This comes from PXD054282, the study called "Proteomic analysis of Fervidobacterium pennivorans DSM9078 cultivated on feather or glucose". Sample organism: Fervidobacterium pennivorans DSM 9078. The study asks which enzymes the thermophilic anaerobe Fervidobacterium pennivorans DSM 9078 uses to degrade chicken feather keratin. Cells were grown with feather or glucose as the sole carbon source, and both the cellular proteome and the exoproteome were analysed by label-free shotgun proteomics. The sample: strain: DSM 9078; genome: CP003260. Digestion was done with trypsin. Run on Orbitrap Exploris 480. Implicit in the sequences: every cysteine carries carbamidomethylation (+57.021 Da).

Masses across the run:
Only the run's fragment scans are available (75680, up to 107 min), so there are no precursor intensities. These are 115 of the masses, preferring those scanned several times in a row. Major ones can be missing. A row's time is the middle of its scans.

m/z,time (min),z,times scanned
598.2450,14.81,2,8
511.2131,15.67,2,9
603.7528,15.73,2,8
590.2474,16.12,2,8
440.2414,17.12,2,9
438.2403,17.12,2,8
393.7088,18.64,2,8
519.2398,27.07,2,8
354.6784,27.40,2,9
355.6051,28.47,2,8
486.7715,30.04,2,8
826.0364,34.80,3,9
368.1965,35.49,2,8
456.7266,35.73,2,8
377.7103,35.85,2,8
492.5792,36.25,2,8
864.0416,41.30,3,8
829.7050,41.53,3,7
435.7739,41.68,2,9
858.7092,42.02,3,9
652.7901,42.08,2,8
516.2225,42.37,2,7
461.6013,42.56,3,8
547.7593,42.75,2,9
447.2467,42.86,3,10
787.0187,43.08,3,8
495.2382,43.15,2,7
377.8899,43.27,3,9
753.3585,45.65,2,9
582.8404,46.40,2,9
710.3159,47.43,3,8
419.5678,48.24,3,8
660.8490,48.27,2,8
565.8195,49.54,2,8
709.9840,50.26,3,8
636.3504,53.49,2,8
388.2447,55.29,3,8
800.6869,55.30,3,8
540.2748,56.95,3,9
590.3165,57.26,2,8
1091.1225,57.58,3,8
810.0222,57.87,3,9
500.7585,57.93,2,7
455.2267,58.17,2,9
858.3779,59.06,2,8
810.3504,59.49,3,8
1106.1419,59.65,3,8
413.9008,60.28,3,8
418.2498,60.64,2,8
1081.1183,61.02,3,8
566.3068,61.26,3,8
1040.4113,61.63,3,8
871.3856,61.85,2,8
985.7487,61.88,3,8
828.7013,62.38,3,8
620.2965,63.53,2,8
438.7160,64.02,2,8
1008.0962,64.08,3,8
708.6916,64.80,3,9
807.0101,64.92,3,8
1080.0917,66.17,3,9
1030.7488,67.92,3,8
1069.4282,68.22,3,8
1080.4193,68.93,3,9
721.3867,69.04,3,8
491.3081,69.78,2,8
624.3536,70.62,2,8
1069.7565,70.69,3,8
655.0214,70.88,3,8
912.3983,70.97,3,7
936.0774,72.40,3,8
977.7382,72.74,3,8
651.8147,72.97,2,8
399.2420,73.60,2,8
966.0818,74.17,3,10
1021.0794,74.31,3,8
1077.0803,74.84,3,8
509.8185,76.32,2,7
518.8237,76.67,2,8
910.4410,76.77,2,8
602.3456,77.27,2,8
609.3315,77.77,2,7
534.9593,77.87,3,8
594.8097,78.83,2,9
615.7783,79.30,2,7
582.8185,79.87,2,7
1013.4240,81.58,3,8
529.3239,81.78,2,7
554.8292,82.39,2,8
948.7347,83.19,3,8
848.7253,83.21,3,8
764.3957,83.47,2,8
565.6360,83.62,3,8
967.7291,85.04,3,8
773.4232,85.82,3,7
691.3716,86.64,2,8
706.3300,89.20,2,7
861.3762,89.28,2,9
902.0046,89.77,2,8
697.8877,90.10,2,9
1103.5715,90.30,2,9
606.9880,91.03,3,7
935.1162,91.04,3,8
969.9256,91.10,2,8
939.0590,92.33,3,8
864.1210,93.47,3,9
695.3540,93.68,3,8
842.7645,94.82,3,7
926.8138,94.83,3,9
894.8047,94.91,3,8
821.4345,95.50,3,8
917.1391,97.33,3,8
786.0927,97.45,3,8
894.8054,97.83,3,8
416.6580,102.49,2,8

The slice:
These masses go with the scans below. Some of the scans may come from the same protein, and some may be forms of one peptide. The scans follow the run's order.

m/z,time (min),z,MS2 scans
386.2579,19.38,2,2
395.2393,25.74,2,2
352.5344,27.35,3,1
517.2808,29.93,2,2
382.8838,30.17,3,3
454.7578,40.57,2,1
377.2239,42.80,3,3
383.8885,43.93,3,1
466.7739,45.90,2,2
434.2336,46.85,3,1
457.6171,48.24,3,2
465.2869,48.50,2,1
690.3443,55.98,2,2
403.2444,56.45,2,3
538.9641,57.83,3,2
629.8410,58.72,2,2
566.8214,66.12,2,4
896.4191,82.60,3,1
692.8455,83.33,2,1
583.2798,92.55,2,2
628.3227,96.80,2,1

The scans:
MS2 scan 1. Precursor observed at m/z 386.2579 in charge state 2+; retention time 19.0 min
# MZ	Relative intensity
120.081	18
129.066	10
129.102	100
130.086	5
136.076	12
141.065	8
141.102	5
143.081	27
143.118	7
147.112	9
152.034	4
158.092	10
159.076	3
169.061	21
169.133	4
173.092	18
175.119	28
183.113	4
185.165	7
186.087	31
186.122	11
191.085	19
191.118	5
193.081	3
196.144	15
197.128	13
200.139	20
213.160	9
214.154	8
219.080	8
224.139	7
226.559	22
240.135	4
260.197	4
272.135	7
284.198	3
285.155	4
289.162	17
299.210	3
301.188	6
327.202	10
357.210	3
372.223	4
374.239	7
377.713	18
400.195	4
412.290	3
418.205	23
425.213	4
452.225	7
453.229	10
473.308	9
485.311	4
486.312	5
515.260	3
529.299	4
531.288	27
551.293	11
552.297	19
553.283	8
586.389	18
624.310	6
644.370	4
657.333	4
Peak annotations:
147.112: y(1) +K
260.197: y(2) +I
374.239: y(3) +N
473.308: y(4) +V
586.389: y(5) +L
186.122: b(2) +GK
299.210: b(3) +L
129.102: y(1)-18
130.086: y(1)-17
357.210: y(3)-17
Sequence: GKLVNIK (fairly high, 90%)

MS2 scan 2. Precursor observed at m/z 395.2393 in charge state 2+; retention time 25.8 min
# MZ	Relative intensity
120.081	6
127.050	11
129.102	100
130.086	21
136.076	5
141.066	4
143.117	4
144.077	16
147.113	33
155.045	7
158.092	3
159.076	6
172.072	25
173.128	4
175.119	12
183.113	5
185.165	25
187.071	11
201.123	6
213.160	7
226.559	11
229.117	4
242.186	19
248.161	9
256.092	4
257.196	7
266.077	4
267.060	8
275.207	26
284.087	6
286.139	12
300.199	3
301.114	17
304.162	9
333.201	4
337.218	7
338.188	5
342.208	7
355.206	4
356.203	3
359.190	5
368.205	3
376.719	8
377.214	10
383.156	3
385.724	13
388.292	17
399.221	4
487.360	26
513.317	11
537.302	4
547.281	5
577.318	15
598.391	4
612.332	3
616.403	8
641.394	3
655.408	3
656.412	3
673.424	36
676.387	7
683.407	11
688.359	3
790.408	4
Peak annotations:
147.113: y(1) +K
248.161: y(2) +T
577.318: y(5) +SIE
676.387: y(6) +V
213.160: b(2) +IV
129.102: y(1)-18
130.086: y(1)-17
359.190: y(3)-18
185.165: a(2)
Sequence: IVSIETK (medium, 65%); alternatively LVTDLTK (very low, 15%); alternatively something unlisted (very low, 20%)
More than one peptide fits the precursor and some of the fragments.

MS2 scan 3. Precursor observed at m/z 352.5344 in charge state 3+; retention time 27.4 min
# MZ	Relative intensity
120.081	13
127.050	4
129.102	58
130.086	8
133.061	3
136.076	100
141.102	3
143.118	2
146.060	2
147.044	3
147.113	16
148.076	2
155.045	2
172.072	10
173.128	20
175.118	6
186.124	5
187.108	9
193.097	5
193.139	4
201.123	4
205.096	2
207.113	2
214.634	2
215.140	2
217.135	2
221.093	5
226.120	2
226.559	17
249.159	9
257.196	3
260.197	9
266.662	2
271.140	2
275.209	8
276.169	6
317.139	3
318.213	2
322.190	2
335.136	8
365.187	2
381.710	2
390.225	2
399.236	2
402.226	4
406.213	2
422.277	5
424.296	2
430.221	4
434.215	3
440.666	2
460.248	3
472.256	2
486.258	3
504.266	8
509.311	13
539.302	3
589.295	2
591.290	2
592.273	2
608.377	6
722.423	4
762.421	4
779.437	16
Peak annotations:
147.113: y(1) +K
275.209: y(2) +K
422.277: y(3) +F
509.311: y(4) +S
608.377: y(5) +V
722.423: y(6) +N
779.437: y(7) +G
390.225: y(7)^2
129.102: y(1)-18
130.086: y(1)-17
257.196: y(2)-18
762.421: y(7)-17
381.710: y(7)-17^2
249.159: a(2)
172.072: internal GN
187.108: internal VS
193.097: internal YG-28
221.093: internal YG
271.140: internal GNV
276.169: internal FK
335.136: internal YGN
120.081: Imm-F
136.076: Imm-Y
Sequence: IYGNVSFKK (high, 99%)

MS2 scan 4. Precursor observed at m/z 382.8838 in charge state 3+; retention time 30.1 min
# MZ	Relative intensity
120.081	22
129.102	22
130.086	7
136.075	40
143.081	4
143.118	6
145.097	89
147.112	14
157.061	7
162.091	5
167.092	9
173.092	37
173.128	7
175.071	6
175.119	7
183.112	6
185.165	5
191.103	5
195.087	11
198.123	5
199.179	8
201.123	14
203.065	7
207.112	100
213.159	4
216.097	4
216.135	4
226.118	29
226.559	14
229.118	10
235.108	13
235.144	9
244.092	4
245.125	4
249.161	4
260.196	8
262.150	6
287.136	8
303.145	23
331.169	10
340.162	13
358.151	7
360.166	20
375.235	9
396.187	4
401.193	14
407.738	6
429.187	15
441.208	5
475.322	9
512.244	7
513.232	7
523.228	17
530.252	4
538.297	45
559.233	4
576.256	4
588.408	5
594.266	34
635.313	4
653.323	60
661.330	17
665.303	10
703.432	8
Peak annotations:
147.112: y(1) +K
260.196: y(2) +I
475.322: y(4) +SK
588.408: y(5) +L
703.432: y(6) +D
201.123: b(2) +IS
559.233: b(5) +DQD
129.102: y(1)-18
130.086: y(1)-17
407.738: y(7)-17^2
183.112: b(2)-18
173.128: a(2)
Sequence: ISDQDLSKIK (fairly high, 90%)

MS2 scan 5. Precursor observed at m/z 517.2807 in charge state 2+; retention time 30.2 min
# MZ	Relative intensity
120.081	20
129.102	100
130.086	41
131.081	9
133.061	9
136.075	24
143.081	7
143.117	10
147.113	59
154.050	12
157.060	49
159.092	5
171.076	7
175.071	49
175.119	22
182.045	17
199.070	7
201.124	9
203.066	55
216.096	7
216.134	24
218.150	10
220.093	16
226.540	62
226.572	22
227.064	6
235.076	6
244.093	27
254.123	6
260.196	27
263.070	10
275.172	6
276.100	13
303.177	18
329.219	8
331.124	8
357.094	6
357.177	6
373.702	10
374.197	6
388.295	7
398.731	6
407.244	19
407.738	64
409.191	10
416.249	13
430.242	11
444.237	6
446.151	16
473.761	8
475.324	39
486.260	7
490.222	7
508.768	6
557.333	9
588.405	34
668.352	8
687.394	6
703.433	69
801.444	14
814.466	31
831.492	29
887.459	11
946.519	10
Relative to scan 4, this peptide measures about 113.08 Da lighter. The peaks in common include scan 4's y(1), y(2), y(4), y(5) and y(6). Moved by the same mass: scan 4's b(5) to 446.151 (b(4) here).
Peak annotations:
147.113: y(1) +K
260.196: y(2) +I
388.295: y(3) +K
475.324: y(4) +S
588.405: y(5) +L
703.433: y(6) +D
831.492: y(7) +Q
416.249: y(7)^2
946.519: y(8) +D
473.761: y(8)^2
203.066: b(2) +SD
331.124: b(3) +Q
446.151: b(4) +D
129.102: y(1)-18
130.086: y(1)-17
814.466: y(7)-17
407.244: y(7)-18^2
407.738: y(7)-17^2
175.071: a(2)
508.768: parent-17^2
201.124: internal LS
216.096: internal DQ-28
216.134: internal SK
244.093: internal DQ
329.219: internal LSK
357.177: internal QDL
Sequence: SDQDLSKIK (high, 99%)

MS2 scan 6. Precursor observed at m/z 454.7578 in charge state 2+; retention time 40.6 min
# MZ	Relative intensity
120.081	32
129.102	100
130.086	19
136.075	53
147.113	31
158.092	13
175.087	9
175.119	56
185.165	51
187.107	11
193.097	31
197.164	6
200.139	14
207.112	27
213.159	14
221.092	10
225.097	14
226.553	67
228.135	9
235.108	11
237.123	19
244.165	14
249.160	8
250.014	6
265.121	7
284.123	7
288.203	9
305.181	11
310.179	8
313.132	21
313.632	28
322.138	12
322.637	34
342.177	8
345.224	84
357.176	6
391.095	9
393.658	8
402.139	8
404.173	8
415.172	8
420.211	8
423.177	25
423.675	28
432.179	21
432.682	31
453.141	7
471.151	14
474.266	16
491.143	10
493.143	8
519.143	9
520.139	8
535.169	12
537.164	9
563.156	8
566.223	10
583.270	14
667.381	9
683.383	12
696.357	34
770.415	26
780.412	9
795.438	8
Peak annotations:
147.113: y(1) +K
305.181: y(3) +SA
420.211: y(4) +D
583.270: y(5) +Y
696.357: y(6) +L
795.438: y(7) +V
213.159: b(2) +LV
129.102: y(1)-18
130.086: y(1)-17
200.139: y(2)-18
185.165: a(2)
136.075: Imm-Y
Sequence: LVLYDSAK (fairly high, 95%)

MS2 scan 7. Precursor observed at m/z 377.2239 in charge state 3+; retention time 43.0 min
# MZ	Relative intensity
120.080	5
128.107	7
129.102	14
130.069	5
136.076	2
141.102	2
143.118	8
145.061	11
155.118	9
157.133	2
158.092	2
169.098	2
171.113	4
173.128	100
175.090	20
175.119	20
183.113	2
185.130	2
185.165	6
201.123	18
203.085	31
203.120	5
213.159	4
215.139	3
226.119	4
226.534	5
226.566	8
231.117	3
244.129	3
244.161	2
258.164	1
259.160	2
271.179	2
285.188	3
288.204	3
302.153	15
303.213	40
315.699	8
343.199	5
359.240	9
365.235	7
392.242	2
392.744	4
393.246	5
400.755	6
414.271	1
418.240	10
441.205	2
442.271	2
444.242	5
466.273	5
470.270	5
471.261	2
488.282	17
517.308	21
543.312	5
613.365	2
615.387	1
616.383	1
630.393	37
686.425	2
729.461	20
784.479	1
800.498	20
Peak annotations:
175.119: y(1) +R
288.204: y(2) +I
359.240: y(3) +A
488.282: y(4) +E
686.425: y(6) +VV
201.123: b(2) +TV
444.242: b(4) +KD
543.312: b(5) +V
158.092: y(1)-17
271.179: y(2)-17
470.270: y(4)-18
471.261: y(4)-17
183.113: b(2)-18
173.128: a(2)
343.199: internal VKD
Sequence: TVKDVVEAIR (high, 99%)
Another precursor seems to contribute: TVMAVLVDKR/3 at m/z 377.89, with y(2) 303.213, y(3) 418.240, y(4) 517.308, y(5) 630.393, y(6) 729.461, y(7) 800.498

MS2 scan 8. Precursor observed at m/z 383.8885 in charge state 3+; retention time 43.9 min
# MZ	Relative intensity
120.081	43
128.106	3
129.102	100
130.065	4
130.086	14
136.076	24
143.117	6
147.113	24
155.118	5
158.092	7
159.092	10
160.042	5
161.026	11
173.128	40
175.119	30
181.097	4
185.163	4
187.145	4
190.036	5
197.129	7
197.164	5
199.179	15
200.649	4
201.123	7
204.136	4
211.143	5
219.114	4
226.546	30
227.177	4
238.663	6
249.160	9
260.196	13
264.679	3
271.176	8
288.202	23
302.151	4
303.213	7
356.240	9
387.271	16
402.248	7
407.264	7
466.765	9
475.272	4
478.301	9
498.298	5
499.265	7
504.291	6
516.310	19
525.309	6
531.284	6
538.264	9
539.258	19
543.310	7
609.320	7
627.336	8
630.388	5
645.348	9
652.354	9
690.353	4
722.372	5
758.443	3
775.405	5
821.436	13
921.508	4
Peak annotations:
147.113: y(1) +K
260.196: y(2) +L
407.264: y(3) +F
204.136: y(3)^2
478.301: y(4) +A
722.372: y(6) +DE
821.436: y(7) +V
475.272: y(8)^2 +K
201.123: b(2) +TV
543.310: b(5) +KVD
129.102: y(1)-18
130.086: y(1)-17
525.309: b(5)-18
173.128: a(2)
120.081: Imm-F
Sequence: TVKVDEAFLK (high, 99%)

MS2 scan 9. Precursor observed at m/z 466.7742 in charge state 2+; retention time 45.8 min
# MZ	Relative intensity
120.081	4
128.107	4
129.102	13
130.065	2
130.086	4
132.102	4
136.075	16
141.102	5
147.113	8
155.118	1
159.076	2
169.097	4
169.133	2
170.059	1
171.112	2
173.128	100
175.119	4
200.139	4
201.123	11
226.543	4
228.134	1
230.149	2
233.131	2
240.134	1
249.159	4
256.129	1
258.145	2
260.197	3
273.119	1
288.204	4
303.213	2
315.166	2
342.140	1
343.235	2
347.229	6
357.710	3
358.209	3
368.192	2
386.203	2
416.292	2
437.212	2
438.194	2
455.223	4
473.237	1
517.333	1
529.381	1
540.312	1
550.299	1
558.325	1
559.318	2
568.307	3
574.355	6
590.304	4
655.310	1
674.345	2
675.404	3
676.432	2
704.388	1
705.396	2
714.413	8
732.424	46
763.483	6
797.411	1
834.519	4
Peak annotations:
147.113: y(1) +K
260.197: y(2) +L
347.229: y(3) +S
517.333: y(5) +GL
574.355: y(6) +G
675.404: y(7) +T
732.424: y(8) +G
201.123: b(2) +SI
258.145: b(3) +G
473.237: b(6) +TGG
129.102: y(1)-18
130.086: y(1)-17
714.413: y(8)-18
357.710: y(8)-18^2
240.134: b(3)-18
455.223: b(6)-18
568.307: b(7)-18
173.128: a(2)
230.149: a(3)
159.076: internal GT
171.112: internal IG
228.134: internal GGL
273.119: internal GTGG
315.166: internal GGLS
Sequence: SIGTGGLSLK (high, 99%)

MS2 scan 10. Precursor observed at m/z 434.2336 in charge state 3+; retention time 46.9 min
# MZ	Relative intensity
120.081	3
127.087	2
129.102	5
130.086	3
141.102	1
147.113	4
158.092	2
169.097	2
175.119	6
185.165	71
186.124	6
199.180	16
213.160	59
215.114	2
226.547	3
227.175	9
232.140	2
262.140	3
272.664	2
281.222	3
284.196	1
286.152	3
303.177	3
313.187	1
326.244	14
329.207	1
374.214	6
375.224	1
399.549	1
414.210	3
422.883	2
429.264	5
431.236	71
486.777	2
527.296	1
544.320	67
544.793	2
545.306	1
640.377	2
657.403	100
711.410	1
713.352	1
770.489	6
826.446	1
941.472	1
Peak annotations:
147.113: y(1) +K
262.140: y(2) +D
375.224: y(3) +I
429.264: y(7)^2
486.777: y(8)^2 +D
713.352: b(6)
129.102: y(1)-18
130.086: y(1)-17
186.124: a(2)
Sequence: NVDDIRNVIDK (fairly high, 90%)

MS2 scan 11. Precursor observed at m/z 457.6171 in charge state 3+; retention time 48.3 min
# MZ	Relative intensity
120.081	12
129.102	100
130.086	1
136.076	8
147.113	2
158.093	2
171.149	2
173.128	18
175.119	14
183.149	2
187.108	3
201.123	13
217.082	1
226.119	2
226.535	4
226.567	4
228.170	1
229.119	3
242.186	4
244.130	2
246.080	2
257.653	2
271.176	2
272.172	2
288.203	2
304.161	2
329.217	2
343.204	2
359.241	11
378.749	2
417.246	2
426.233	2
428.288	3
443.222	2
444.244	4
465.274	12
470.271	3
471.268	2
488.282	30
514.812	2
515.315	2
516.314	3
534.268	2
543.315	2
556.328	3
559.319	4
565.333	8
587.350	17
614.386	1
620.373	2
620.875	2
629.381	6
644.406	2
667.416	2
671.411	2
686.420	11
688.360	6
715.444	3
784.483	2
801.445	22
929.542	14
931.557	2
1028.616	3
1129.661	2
Against scan 7, this peptide measures about 241.18 Da heavier. Shared peaks include that scan's y(1), y(2), y(3), y(4) and y(6).
Peak annotations:
175.119: y(1) +R
288.203: y(2) +I
359.241: y(3) +A
488.282: y(4) +E
587.350: y(5) +V
686.420: y(6) +V
801.445: y(7) +D
929.542: y(8) +K
465.274: y(8)^2
1028.616: y(9) +V
514.812: y(9)^2
1129.661: y(10) +T
565.333: y(10)^2
629.381: y(11)^2 +K
242.186: b(2) +IK
158.093: y(1)-17
271.176: y(2)-17
470.271: y(4)-18
556.328: y(10)-18^2
620.373: y(11)-18^2
667.416: b(6)-18
173.128: internal TV-28
201.123: internal TV
228.170: internal VK
229.119: internal VE
244.130: internal KD
329.217: internal KTV
444.244: internal TVKD
620.875: y(11)-18^2 iso1
Sequence: IKTVKDVVEAIR (high, 99%)

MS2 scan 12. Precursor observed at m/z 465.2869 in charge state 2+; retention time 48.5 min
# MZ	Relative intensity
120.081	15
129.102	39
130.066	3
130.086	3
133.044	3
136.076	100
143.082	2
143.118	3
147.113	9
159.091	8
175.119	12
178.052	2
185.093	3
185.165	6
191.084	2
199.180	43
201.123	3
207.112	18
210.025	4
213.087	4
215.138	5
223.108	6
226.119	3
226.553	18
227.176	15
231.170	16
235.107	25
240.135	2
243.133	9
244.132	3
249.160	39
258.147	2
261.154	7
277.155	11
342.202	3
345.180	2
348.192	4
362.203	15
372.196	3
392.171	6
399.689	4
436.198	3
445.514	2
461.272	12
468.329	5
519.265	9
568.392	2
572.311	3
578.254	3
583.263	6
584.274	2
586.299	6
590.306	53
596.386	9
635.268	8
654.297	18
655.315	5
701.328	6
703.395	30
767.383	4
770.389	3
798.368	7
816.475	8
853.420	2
Peak annotations:
147.113: y(1) +K
261.154: y(2) +N
362.203: y(3) +T
461.272: y(4) +V
590.306: y(5) +E
703.395: y(6) +I
816.475: y(7) +L
227.176: b(2) +LL
129.102: y(1)-18
130.086: y(1)-17
244.132: y(2)-17
345.180: y(3)-17
572.311: y(5)-18
199.180: a(2)
342.202: internal IEV
Sequence: LLIEVTNK (high, 99%)
Another precursor seems to contribute: YLAFNM[+15.9949]R/2 at m/z 465.73, with y(1) 175.119, b(2) 277.155, b(3) 348.192, y(3) 436.198, y(4) 583.263, y(5) 654.297, y(6) 767.383

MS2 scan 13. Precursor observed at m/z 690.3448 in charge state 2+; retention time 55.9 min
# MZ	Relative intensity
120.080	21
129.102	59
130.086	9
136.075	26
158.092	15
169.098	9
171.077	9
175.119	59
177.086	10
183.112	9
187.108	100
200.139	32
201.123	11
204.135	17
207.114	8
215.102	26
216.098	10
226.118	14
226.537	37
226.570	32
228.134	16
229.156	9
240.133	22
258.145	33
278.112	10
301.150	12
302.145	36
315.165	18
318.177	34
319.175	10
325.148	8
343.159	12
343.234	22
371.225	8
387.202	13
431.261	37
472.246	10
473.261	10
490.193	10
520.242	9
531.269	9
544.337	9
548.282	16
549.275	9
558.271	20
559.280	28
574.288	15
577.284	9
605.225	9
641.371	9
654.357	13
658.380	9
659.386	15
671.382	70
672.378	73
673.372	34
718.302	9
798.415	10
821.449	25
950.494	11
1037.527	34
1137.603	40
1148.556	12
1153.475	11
Peak annotations:
204.135: y(2) +GK
318.177: y(3) +N
431.261: y(4) +I
544.337: y(5) +I
658.380: y(6) +N
821.449: y(7) +Y
950.494: y(8) +E
1037.527: y(9) +S
215.102: b(2) +DV
343.159: b(3) +Q
129.102: y(1)-18
130.086: y(1)-17
301.150: y(3)-17
1148.556: y(10)-17
574.288: y(10)-18^2
325.148: b(3)-18
187.108: a(2)
315.165: a(3)
520.242: internal EYNI
136.075: Imm-Y
Sequence: DVQSEYNIINGK (high, 99%)

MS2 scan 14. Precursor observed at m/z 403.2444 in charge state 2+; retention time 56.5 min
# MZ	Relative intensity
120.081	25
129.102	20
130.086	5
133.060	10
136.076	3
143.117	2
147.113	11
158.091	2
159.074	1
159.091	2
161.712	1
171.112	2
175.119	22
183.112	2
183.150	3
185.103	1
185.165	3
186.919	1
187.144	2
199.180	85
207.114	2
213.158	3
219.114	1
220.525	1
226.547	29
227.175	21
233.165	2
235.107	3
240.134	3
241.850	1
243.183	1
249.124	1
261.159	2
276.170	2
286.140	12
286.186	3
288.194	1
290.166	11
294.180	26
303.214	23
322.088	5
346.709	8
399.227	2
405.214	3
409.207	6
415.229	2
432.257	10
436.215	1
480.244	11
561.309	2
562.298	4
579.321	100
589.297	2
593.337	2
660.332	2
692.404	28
Peak annotations:
147.113: y(1) +K
294.180: y(2) +F
409.207: y(3) +D
480.244: y(4) +A
579.321: y(5) +V
692.404: y(6) +L
227.175: b(2) +LL
129.102: y(1)-18
130.086: y(1)-17
276.170: y(2)-18
561.309: y(5)-18
199.180: a(2)
143.117: internal VA-28
171.112: internal VA
185.165: internal LV-28
213.158: internal LV
286.140: internal VAD
399.227: internal LVAD
120.081: Imm-F
Sequence: LLVADFK (high, 99%)

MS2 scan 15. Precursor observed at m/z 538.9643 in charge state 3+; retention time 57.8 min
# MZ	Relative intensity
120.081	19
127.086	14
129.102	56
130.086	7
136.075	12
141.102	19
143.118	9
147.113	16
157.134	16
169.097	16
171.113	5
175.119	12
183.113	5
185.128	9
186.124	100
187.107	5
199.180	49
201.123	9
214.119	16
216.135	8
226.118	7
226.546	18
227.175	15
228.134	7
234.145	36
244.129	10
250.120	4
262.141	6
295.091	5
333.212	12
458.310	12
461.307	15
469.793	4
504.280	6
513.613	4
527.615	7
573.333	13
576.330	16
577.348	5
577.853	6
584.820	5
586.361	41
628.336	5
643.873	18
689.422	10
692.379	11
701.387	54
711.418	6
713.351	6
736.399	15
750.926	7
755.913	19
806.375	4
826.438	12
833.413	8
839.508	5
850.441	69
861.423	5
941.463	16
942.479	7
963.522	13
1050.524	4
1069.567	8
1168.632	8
Compared with scan 10, this peptide measures about 314.19 Da heavier. Recurring here: that scan's b(6) and y(1). Shifted by that mass, divided by the ion's charge: scan 10's y(2) to 576.330 (y(5) here), y(3) to 689.422 (y(6) here), y(7)^2 to 586.361 (y(10)^2 here), y(8)^2 to 643.873 (y(11)^2 here).
Peak annotations:
147.113: y(1) +K
234.145: y(2) +S
333.212: y(3) +V
461.307: y(4) +K
576.330: y(5) +D
689.422: y(6) +I
586.361: y(10)^2
643.873: y(11)^2 +D
701.387: y(12)^2 +D
750.926: y(13)^2 +V
214.119: b(2) +NV
713.351: b(6)
129.102: y(1)-18
130.086: y(1)-17
216.135: y(2)-18
577.348: y(10)-18^2
577.853: y(10)-17^2
692.379: y(12)-18^2
186.124: a(2)
Sequence: NVDDIRNVIDKVSK (high, 99%)

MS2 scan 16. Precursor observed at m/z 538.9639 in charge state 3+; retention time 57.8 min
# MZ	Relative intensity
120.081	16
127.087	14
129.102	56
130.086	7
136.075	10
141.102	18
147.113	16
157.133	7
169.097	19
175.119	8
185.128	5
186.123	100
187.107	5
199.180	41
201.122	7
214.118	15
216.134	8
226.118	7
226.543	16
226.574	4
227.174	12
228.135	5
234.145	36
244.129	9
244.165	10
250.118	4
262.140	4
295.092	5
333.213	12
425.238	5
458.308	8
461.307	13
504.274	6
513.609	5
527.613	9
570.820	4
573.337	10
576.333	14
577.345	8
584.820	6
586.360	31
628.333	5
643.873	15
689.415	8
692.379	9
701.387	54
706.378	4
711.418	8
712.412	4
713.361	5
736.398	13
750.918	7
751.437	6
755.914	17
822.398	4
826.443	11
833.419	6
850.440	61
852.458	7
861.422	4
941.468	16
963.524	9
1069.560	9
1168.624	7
The same precursor as scan 15 and at about the same time. Recurring here: scan 15's y(3), y(4), y(5), y(6), y(10)^2, y(11)^2, y(12)^2 and y(13)^2.
Peak annotations:
147.113: y(1) +K
234.145: y(2) +S
333.213: y(3) +V
461.307: y(4) +K
576.333: y(5) +D
689.415: y(6) +I
586.360: y(10)^2
643.873: y(11)^2 +D
701.387: y(12)^2 +D
750.918: y(13)^2 +V
214.118: b(2) +NV
713.361: b(6)
129.102: y(1)-18
130.086: y(1)-17
216.134: y(2)-18
692.379: y(12)-18^2
186.123: a(2)
Sequence: NVDDIRNVIDKVSK (high, 99%)

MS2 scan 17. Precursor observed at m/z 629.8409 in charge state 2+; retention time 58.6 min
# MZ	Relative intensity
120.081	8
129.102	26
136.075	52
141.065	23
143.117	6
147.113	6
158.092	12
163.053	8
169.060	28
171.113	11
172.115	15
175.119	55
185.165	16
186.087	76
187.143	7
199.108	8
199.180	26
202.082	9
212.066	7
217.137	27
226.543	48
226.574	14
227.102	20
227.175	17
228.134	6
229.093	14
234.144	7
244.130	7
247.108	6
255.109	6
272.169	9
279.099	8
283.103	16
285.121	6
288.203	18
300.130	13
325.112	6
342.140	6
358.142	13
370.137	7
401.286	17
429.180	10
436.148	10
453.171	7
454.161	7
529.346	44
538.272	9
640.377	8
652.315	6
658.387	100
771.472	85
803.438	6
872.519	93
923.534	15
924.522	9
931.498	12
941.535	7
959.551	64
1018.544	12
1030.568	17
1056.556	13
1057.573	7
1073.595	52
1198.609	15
Peak annotations:
175.119: y(1) +R
288.203: y(2) +L
401.286: y(3) +I
529.346: y(4) +Q
658.387: y(5) +E
771.472: y(6) +I
872.519: y(7) +T
959.551: y(8) +S
1073.595: y(9) +N
186.087: b(2) +AN
300.130: b(3) +N
640.377: y(5)-18
941.535: y(8)-18
169.060: b(2)-17
283.103: b(3)-17
370.137: b(4)-17
158.092: a(2)
199.180: internal IL-28
202.082: internal NS
227.175: internal IL
229.093: internal NN
Sequence: ANNSTIEQILR (high, 99%)

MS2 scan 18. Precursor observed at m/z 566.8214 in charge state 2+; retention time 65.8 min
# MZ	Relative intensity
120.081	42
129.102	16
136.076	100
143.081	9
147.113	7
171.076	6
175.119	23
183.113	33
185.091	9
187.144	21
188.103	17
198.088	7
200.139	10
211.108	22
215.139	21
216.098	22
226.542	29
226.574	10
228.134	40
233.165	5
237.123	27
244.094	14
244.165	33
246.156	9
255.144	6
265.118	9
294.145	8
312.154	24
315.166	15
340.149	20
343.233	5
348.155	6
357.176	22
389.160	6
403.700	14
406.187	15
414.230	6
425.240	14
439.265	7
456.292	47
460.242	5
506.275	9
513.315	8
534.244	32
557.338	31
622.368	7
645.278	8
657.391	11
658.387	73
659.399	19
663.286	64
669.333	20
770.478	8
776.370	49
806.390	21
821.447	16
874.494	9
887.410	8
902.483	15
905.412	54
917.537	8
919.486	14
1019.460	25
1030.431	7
Peak annotations:
147.113: y(1) +K
244.165: y(2) +P
343.233: y(3) +V
657.391: y(6) +SNI
770.478: y(7) +I
917.537: y(8) +F
216.098: b(2) +NT
129.102: y(1)-18
198.088: b(2)-18
188.103: a(2)
120.081: Imm-F
Sequence: NTFISNIVPK (fairly high, 90%)

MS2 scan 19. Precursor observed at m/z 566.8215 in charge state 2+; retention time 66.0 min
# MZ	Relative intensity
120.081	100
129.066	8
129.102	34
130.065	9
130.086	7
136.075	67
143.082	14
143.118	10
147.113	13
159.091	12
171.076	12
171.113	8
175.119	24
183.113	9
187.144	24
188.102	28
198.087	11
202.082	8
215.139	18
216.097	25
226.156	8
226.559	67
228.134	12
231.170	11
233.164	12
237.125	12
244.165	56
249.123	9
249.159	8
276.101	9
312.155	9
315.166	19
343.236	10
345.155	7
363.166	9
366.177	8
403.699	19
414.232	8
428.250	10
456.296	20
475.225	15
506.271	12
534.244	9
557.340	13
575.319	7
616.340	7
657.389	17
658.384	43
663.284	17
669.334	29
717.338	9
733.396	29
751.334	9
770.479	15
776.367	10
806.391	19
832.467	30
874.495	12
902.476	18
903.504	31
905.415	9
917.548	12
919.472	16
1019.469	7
Same precursor as scan 18 and at about the same time. Shared peaks include that scan's b(2), y(1), y(2), y(3), y(6), y(7) and y(8).
Peak annotations:
147.113: y(1) +K
244.165: y(2) +P
343.236: y(3) +V
657.389: y(6) +SNI
770.479: y(7) +I
917.548: y(8) +F
216.097: b(2) +NT
363.166: b(3) +F
129.102: y(1)-18
130.086: y(1)-17
226.156: y(2)-18
198.087: b(2)-18
345.155: b(3)-18
188.102: a(2)
315.166: internal ISN
414.232: internal SNIV
428.250: internal ISNI
120.081: Imm-F
Sequence: NTFISNIVPK (high, 99%)

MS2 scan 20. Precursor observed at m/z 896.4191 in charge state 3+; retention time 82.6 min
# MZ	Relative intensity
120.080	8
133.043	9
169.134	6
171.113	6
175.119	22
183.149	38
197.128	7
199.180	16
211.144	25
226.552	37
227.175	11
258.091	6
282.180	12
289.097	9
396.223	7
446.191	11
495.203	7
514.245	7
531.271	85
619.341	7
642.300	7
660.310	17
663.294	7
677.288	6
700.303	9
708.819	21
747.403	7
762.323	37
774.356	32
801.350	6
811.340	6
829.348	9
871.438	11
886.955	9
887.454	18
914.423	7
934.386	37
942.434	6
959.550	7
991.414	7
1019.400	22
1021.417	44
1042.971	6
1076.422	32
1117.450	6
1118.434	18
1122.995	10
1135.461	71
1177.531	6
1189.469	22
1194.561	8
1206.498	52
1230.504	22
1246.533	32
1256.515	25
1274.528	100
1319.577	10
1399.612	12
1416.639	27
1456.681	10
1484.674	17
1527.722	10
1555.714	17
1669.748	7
Peak annotations: none
Sequence: unknown

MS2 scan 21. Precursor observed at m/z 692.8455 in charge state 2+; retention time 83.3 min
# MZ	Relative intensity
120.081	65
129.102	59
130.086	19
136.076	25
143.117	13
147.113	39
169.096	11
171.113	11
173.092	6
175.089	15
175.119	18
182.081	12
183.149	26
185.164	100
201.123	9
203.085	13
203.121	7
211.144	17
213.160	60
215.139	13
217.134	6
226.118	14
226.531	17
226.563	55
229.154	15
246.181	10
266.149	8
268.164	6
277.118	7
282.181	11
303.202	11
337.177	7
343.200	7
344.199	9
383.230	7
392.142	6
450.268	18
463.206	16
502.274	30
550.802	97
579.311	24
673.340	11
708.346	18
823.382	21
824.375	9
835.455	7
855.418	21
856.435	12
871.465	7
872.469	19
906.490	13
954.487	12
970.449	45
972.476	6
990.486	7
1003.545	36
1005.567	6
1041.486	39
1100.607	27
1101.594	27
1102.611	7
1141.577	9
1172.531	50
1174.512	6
Peak annotations:
147.113: y(1) +K
246.181: y(2) +V
303.202: y(3) +G
450.268: y(4) +F
579.311: y(5) +E
823.382: y(7) +ED
970.449: y(8) +F
1041.486: y(9) +A
1172.531: y(10) +M
213.160: b(2) +LV
344.199: b(3) +M
129.102: y(1)-18
130.086: y(1)-17
229.154: y(2)-17
673.340: b(6)-18
185.164: a(2)
175.089: internal MA-28
203.085: internal MA
277.118: internal FE
392.142: internal FED
120.081: Imm-F
Sequence: LVMAFEDEFGVK (high, 99%)

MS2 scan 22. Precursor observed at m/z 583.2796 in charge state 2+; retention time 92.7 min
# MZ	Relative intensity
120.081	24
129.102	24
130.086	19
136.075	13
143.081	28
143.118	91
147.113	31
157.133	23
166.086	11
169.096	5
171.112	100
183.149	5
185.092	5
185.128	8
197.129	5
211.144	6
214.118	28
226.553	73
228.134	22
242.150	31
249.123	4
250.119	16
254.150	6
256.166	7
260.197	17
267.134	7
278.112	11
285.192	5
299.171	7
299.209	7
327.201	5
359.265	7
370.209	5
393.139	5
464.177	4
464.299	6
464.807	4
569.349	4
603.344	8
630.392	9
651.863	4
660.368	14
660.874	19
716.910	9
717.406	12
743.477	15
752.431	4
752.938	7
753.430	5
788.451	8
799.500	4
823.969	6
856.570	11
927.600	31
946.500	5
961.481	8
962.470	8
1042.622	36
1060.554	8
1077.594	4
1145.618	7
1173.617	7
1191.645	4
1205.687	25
Peak annotations: none
Sequence: none found

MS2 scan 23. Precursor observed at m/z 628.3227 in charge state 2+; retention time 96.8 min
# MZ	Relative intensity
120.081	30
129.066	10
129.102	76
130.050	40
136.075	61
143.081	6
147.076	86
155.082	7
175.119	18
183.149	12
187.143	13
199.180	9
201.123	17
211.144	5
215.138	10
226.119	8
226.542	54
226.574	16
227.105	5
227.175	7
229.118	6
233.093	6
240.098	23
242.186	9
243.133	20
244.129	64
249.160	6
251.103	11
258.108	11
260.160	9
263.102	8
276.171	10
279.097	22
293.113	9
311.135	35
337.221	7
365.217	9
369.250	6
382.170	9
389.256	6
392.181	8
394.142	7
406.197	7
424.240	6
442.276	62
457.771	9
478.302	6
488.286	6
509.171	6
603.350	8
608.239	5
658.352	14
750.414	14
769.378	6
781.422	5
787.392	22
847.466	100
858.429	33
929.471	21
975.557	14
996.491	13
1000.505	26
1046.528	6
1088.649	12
Peak annotations:
147.076: y(1) +Q
260.160: y(2) +L
276.171: b(2) +FK
389.256: b(3) +I
603.350: b(5) +VD
750.414: b(6) +F
996.491: b(8) +MD
129.066: y(1)-18
130.050: y(1)-17
243.133: y(2)-17
120.081: Imm-F
Sequence: FKIVDFMDLQ (high, 99%)

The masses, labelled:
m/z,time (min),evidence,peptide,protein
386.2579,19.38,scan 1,GKLVNIK,"Type II secretory pathway, component PulD (H9UDZ1)"
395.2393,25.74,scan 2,IVSIETK (uncertain),"Type II secretory pathway, component PulD (H9UDZ1), if the peptide is right"
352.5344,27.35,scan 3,IYGNVSFKK,Arabinose efflux permease family protein (H9UBS2)
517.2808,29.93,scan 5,SDQDLSKIK,acpP
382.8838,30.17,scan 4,ISDQDLSKIK,acpP
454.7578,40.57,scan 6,LVLYDSAK,"Type II secretory pathway, component PulD (H9UDZ1)"
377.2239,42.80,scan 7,TVKDVVEAIR,acpP
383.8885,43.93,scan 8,TVKVDEAFLK,"Type II secretory pathway, component PulD (H9UDZ1)"
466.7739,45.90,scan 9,SIGTGGLSLK,"Type II secretory pathway, component PulD (H9UDZ1)"
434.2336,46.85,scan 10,NVDDIRNVIDK,"Type II secretory pathway, component PulD (H9UDZ1)"
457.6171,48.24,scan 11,IKTVKDVVEAIR,acpP
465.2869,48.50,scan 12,LLIEVTNK,"Type II secretory pathway, component PulD (H9UDZ1)"
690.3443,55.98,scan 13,DVQSEYNIINGK,"Type II secretory pathway, component PulD (H9UDZ1)"
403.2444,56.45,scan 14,LLVADFK,"Type II secretory pathway, component PulD (H9UDZ1)"
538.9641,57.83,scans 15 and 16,NVDDIRNVIDKVSK,"Type II secretory pathway, component PulD (H9UDZ1)"
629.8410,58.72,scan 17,ANNSTIEQILR,"Type II secretory pathway, component PulD (H9UDZ1)"
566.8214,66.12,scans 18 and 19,NTFISNIVPK,Arabinose efflux permease family protein (H9UBS2)
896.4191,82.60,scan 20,unknown,-
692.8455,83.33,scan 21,LVMAFEDEFGVK,acpP
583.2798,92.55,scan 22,unknown,-
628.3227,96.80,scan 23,FKIVDFMDLQ,"Type II secretory pathway, component PulD (H9UDZ1)"

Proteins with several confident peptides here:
- Scans 1, 6, 8, 9, 10, 12, 13, 14, 15, 16, 17 and 23: 11 peptides of Type II secretory pathway, component PulD (Ferpe_1676, H9UDZ1). These scans cover residues 153-178, 457-466, 837-856, 887-893, 1148-1161 and 1195-1214 of its 1395 residues. Scan 2 may belong here too.
- Scans 3, 18 and 19: 2 peptides of Arabinose efflux permease family protein (Ferpe_0849, H9UBS2). These scans cover residues 132-141 and 203-211 of its 412 residues.
- Scans 4, 5, 7, 11 and 21: 5 peptides of Acyl carrier protein (acpP, H9UBW2). These scans cover residues 42-73 of its 76 residues.